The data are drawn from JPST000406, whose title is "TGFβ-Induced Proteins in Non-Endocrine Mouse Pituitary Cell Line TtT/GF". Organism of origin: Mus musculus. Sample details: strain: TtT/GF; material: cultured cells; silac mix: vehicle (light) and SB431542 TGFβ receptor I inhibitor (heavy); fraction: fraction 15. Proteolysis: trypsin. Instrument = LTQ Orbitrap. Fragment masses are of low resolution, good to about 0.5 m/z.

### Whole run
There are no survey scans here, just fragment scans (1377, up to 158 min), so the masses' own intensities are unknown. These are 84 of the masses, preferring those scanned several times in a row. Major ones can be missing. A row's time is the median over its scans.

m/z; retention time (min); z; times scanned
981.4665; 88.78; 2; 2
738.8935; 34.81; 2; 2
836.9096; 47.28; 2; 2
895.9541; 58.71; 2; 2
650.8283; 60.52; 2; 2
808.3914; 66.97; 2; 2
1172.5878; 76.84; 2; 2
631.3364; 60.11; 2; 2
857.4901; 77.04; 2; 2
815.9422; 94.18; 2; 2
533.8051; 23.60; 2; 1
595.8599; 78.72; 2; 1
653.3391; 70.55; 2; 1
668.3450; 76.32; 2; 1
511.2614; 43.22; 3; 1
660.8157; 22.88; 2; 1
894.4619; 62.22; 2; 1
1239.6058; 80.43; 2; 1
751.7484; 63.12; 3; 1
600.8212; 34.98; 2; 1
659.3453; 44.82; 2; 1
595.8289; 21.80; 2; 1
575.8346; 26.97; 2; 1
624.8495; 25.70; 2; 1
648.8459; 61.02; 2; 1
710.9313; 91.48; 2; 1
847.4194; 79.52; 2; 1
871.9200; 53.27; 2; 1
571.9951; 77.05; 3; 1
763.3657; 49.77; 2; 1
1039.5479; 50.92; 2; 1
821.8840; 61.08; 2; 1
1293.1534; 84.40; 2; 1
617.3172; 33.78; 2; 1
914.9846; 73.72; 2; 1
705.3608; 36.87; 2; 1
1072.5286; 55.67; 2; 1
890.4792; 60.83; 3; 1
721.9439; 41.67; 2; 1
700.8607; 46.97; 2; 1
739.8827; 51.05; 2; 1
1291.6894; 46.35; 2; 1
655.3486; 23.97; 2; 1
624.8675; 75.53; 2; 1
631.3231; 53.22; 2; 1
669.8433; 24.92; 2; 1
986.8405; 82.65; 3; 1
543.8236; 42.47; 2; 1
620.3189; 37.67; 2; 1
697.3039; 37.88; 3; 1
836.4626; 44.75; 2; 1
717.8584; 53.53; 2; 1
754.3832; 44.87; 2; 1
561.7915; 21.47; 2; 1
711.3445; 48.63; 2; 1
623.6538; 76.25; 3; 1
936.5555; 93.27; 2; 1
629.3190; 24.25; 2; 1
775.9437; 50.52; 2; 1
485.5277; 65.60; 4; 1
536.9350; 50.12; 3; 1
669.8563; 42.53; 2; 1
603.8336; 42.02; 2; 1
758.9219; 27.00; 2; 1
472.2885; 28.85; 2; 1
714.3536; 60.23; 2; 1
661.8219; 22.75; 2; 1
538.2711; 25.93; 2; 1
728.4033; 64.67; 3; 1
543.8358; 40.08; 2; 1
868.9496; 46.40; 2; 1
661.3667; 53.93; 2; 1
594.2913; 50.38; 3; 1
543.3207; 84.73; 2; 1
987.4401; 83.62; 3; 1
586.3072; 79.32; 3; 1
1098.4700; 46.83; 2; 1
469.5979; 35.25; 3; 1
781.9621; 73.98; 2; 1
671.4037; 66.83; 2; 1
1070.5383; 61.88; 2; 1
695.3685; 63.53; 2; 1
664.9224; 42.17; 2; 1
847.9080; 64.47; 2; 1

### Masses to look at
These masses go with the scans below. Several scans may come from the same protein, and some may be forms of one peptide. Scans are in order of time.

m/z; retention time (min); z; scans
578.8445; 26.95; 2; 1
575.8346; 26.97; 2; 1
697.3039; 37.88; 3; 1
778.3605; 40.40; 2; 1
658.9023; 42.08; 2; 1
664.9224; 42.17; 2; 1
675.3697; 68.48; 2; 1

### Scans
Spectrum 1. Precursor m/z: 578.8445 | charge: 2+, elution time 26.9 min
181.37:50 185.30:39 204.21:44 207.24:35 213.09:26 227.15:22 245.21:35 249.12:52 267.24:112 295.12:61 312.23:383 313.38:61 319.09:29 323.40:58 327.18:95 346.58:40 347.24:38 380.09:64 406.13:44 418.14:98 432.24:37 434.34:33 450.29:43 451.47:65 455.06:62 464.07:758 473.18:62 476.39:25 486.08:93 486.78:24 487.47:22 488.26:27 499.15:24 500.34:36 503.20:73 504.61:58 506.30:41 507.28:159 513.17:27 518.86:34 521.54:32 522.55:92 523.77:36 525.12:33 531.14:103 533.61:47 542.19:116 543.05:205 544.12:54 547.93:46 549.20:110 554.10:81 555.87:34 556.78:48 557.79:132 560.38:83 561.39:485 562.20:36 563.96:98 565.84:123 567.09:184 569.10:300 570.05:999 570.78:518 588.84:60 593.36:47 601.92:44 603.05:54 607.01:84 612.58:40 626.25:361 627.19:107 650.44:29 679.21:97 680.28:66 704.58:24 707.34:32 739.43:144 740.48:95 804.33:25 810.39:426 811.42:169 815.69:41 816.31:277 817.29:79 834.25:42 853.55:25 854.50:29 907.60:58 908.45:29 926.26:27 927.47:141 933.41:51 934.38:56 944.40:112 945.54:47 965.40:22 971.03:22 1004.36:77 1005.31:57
Candidates, best first: {"LVQHDLQVAK(+6.02)": "99%"}
Source protein: Coiled-coil domain-containing protein 50 (Ccdc50, Q810U5)
Peak identities: b2 (213.09) | y9(2+) (522.55) | precursor-H2O(2+) (570.05) | precursor-NH3(2+) (570.78) | y6 (679.21) | y7 (816.31) | b7 (834.25) | y8-NH3 (927.47) | b8 (933.41) | y8 (944.40) | y8 iso1 (945.54) | b9 (1004.36) | b9 iso1 (1005.31)

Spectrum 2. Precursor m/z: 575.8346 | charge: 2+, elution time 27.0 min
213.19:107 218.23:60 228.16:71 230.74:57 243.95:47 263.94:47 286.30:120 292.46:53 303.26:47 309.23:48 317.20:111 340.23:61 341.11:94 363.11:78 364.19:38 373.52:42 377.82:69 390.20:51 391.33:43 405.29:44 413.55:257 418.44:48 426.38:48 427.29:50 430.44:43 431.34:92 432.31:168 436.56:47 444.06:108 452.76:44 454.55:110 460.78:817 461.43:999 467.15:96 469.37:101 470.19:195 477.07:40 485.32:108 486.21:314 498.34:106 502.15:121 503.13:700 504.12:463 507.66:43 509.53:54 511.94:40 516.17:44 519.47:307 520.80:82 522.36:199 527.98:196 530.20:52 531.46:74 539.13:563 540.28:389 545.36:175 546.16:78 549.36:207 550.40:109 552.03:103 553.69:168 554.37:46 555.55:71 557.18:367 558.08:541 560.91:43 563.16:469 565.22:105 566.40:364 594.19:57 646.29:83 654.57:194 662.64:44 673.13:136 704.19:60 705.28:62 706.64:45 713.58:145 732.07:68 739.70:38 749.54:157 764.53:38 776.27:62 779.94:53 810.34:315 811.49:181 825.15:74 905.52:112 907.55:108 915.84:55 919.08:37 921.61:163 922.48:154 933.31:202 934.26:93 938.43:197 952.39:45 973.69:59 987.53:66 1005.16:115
Compared with scan 1, the neutral mass is about 6.02 Da lighter. Shared peaks include scan 1's b2 and b8. Moved by the same mass, divided by the ion's charge: scan 1's y6 to 673.13, y7 to 810.34, y8 to 938.43, y9(2+) to 519.47.
Candidates, best first: {"LVQHDLQVAK": "99%"}
Source protein: Coiled-coil domain-containing protein 50 (Ccdc50, Q810U5)
Peak identities: b2 (213.19) | y3 (317.20) | b3 (341.11) | y9(2+) (519.47) | y5 (558.08) | precursor-H2O(2+) (566.40) | y6 (673.13) | y7 (810.34) | y7 iso1 (811.49) | b8 (933.31) | b8 iso1 (934.26) | y8 (938.43)

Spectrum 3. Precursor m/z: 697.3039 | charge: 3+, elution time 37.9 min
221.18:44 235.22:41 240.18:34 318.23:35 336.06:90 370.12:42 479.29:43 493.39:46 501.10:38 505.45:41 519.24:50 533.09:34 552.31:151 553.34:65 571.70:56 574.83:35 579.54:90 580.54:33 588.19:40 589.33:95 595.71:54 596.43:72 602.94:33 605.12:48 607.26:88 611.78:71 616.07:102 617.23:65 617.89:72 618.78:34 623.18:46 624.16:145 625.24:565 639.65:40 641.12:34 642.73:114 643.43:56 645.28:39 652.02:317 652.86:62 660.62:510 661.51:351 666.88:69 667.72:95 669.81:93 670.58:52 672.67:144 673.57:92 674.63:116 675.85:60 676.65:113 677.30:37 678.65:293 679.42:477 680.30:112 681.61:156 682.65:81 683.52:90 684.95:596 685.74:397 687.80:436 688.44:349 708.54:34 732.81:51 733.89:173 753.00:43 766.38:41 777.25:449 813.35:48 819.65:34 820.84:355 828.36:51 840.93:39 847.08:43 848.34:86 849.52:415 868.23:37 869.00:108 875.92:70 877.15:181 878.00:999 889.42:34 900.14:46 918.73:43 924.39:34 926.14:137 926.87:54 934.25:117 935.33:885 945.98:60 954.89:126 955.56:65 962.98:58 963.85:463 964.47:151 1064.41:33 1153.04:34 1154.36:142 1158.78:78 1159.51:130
Candidates, best first: {"YGDGGSSFQSTTGHC(+57.02)VHMR(+6.02)": "99%"}
Source protein: Heterogeneous nuclear ribonucleoprotein H2 (Hnrnph2, P70333)
Peak identities: b2 (221.18) | b3 (336.06) | b7 (624.16) | y11(2+) (660.62) | y12(2+) (733.89) | y13(2+) (777.25) | y14(2+) (820.84) | y15(2+) (849.52) | y16-H2O(2+) (869.00) | y16(2+) (878.00) | y17(2+) (935.33) | y18(2+) (963.85)

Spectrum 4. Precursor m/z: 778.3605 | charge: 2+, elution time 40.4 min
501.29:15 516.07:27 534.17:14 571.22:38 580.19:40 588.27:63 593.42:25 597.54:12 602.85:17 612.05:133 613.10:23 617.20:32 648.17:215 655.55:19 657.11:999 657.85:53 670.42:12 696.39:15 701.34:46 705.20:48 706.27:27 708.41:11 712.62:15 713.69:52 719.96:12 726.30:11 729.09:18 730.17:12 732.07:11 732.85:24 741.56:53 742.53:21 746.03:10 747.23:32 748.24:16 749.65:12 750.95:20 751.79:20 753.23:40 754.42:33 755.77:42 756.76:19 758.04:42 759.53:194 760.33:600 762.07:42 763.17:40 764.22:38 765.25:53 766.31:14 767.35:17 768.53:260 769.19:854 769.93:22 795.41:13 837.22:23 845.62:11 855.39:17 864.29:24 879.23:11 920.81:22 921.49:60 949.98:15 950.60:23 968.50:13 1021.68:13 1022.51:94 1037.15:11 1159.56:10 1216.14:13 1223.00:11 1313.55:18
Candidates, best first: {"ELPGHTGYLSC(+57.02)C(+57.02)R(+6.02)": "99%"}
Source protein: Guanine nucleotide-binding protein G(I)/G(S)/G(T) subunit beta-2 (Gnb2, P62880) (or a close relative)
Peak identities: y4 (588.27) | b6-H2O (617.20) | y11-H2O(2+) (648.17) | y11(2+) (657.11) | y5 (701.34) | precursor-H2O(2+) (769.19) | y6 (864.29) | y7 (921.49) | b9-H2O (950.60) | y8 (1022.51)

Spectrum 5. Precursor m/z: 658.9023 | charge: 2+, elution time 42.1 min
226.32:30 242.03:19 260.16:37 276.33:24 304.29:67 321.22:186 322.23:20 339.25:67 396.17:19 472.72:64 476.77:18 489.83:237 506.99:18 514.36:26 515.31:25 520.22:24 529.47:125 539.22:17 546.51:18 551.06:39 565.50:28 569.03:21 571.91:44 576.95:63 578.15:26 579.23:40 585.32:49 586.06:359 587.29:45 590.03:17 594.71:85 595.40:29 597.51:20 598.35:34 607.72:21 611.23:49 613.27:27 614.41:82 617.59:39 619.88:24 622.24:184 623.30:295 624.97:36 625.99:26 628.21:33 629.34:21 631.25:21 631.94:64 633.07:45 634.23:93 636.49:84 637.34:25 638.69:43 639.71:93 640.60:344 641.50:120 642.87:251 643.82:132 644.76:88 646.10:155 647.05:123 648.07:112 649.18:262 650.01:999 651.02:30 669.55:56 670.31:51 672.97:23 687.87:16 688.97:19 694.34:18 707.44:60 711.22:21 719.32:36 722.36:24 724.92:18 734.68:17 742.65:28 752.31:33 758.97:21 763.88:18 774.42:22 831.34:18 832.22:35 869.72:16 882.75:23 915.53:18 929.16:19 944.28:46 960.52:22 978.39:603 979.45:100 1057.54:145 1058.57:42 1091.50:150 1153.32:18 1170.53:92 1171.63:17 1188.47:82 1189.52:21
Candidates, best first: {"KPIPEEHLILK": "99%"}
Source protein: Protein transport protein Sec31A (Sec31a, Q3UPL0)
Peak identities: y2 (260.16) | b3-H2O (321.22) | b3 (339.25) | y8(2+) (489.83) | b9(2+) (529.47) | b10(2+) or y10-H2O(2+) (586.06) | y10(2+) (594.71) | y5 (623.30) | precursor-H2O(2+) (650.01) | y6 (752.31) | b7 (831.34) | y8-H2O (960.52) | y8 (978.39) | y8 iso1 (979.45) | b9 (1057.54) | b9 iso1 (1058.57) | y9 (1091.50) | b10 (1170.53) | y10 (1188.47) | y10 iso1 (1189.52)

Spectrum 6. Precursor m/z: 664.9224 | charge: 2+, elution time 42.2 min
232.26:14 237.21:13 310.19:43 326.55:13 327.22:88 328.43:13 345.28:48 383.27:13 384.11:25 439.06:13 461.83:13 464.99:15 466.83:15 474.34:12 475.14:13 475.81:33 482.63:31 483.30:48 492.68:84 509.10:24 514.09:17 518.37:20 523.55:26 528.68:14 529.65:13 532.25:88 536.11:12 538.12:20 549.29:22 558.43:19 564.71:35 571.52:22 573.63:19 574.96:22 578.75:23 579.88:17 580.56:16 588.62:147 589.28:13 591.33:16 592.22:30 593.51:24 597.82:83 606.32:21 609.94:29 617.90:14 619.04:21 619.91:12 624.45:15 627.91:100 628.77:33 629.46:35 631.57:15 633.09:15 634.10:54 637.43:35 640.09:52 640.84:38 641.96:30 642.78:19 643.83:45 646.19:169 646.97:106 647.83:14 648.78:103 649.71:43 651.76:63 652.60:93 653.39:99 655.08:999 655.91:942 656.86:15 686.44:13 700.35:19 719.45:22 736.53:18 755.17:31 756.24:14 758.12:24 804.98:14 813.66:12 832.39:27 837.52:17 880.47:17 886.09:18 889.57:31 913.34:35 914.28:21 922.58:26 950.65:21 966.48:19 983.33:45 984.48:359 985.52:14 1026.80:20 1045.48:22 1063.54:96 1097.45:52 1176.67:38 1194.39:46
Candidates, best first: {"K(+6.02)PIPEEHLILK(+6.02)": "99%"}
Source protein: Protein transport protein Sec31A (Sec31a, Q3UPL0)
Peak identities: b3-H2O (327.22) | b3 (345.28) | y8(2+) (492.68) | b9(2+) (532.25) | y9(2+) (549.29) | y10(2+) (597.82) | y5 (629.46) | b8 (950.65) | y8 (984.48) | y8 iso1 (985.52) | b9-H2O (1045.48) | b9 (1063.54) | y9 (1097.45)

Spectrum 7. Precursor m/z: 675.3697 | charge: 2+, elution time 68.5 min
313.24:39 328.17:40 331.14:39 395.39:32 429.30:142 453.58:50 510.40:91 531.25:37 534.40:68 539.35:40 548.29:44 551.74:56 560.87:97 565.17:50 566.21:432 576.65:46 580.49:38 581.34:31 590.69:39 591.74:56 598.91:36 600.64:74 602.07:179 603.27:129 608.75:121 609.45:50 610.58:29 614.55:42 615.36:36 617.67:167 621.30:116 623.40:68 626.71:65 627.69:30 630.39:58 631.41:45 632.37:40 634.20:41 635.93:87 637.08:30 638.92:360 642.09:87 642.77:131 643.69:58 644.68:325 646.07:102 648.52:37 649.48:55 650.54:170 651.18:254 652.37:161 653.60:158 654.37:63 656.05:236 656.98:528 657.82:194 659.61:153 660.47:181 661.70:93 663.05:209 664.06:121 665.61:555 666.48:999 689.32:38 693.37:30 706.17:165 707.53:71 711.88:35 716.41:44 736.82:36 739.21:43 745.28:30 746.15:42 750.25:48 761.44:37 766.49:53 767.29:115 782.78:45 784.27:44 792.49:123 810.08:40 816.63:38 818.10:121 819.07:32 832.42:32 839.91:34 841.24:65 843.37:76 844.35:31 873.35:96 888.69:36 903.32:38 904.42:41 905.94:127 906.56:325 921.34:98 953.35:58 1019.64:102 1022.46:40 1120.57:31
Candidates, best first: {"DNTINLIHTFR(+6.02)": "99%"}
Source protein: Actin-related protein 2/3 complex subunit 2 (Arpc2, Q9CVB6)
Peak identities: b3-H2O (313.24) | y2 (328.17) | b3 (331.14) | y3 (429.30) | y8(2+) (510.40) | y4-H2O (548.29) | y9(2+) (560.87) | y4 (566.21) | precursor-H2O(2+) (666.48) | b7-H2O (766.49) | b7-NH3 (767.29) | y6 (792.49) | b8-NH3 (904.42) | y7 (906.56) | b8 (921.34) | y8 (1019.64) | b9 (1022.46)

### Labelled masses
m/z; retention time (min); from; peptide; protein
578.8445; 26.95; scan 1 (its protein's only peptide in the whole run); LVQHDLQVAK(+6.02); Ccdc50 (rests on one peptide)
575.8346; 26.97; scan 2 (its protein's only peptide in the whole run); LVQHDLQVAK; Ccdc50 (rests on one peptide)
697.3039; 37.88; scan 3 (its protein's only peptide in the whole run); YGDGGSSFQSTTGHC(+57.02)VHMR(+6.02); Hnrnph2 (rests on one peptide)
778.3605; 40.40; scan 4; ELPGHTGYLSC(+57.02)C(+57.02)R(+6.02); Gnb2 (or a close relative)
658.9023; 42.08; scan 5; KPIPEEHLILK; Sec31a
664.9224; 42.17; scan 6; K(+6.02)PIPEEHLILK(+6.02); Sec31a
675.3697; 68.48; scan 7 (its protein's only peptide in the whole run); DNTINLIHTFR(+6.02); Arpc2 (rests on one peptide)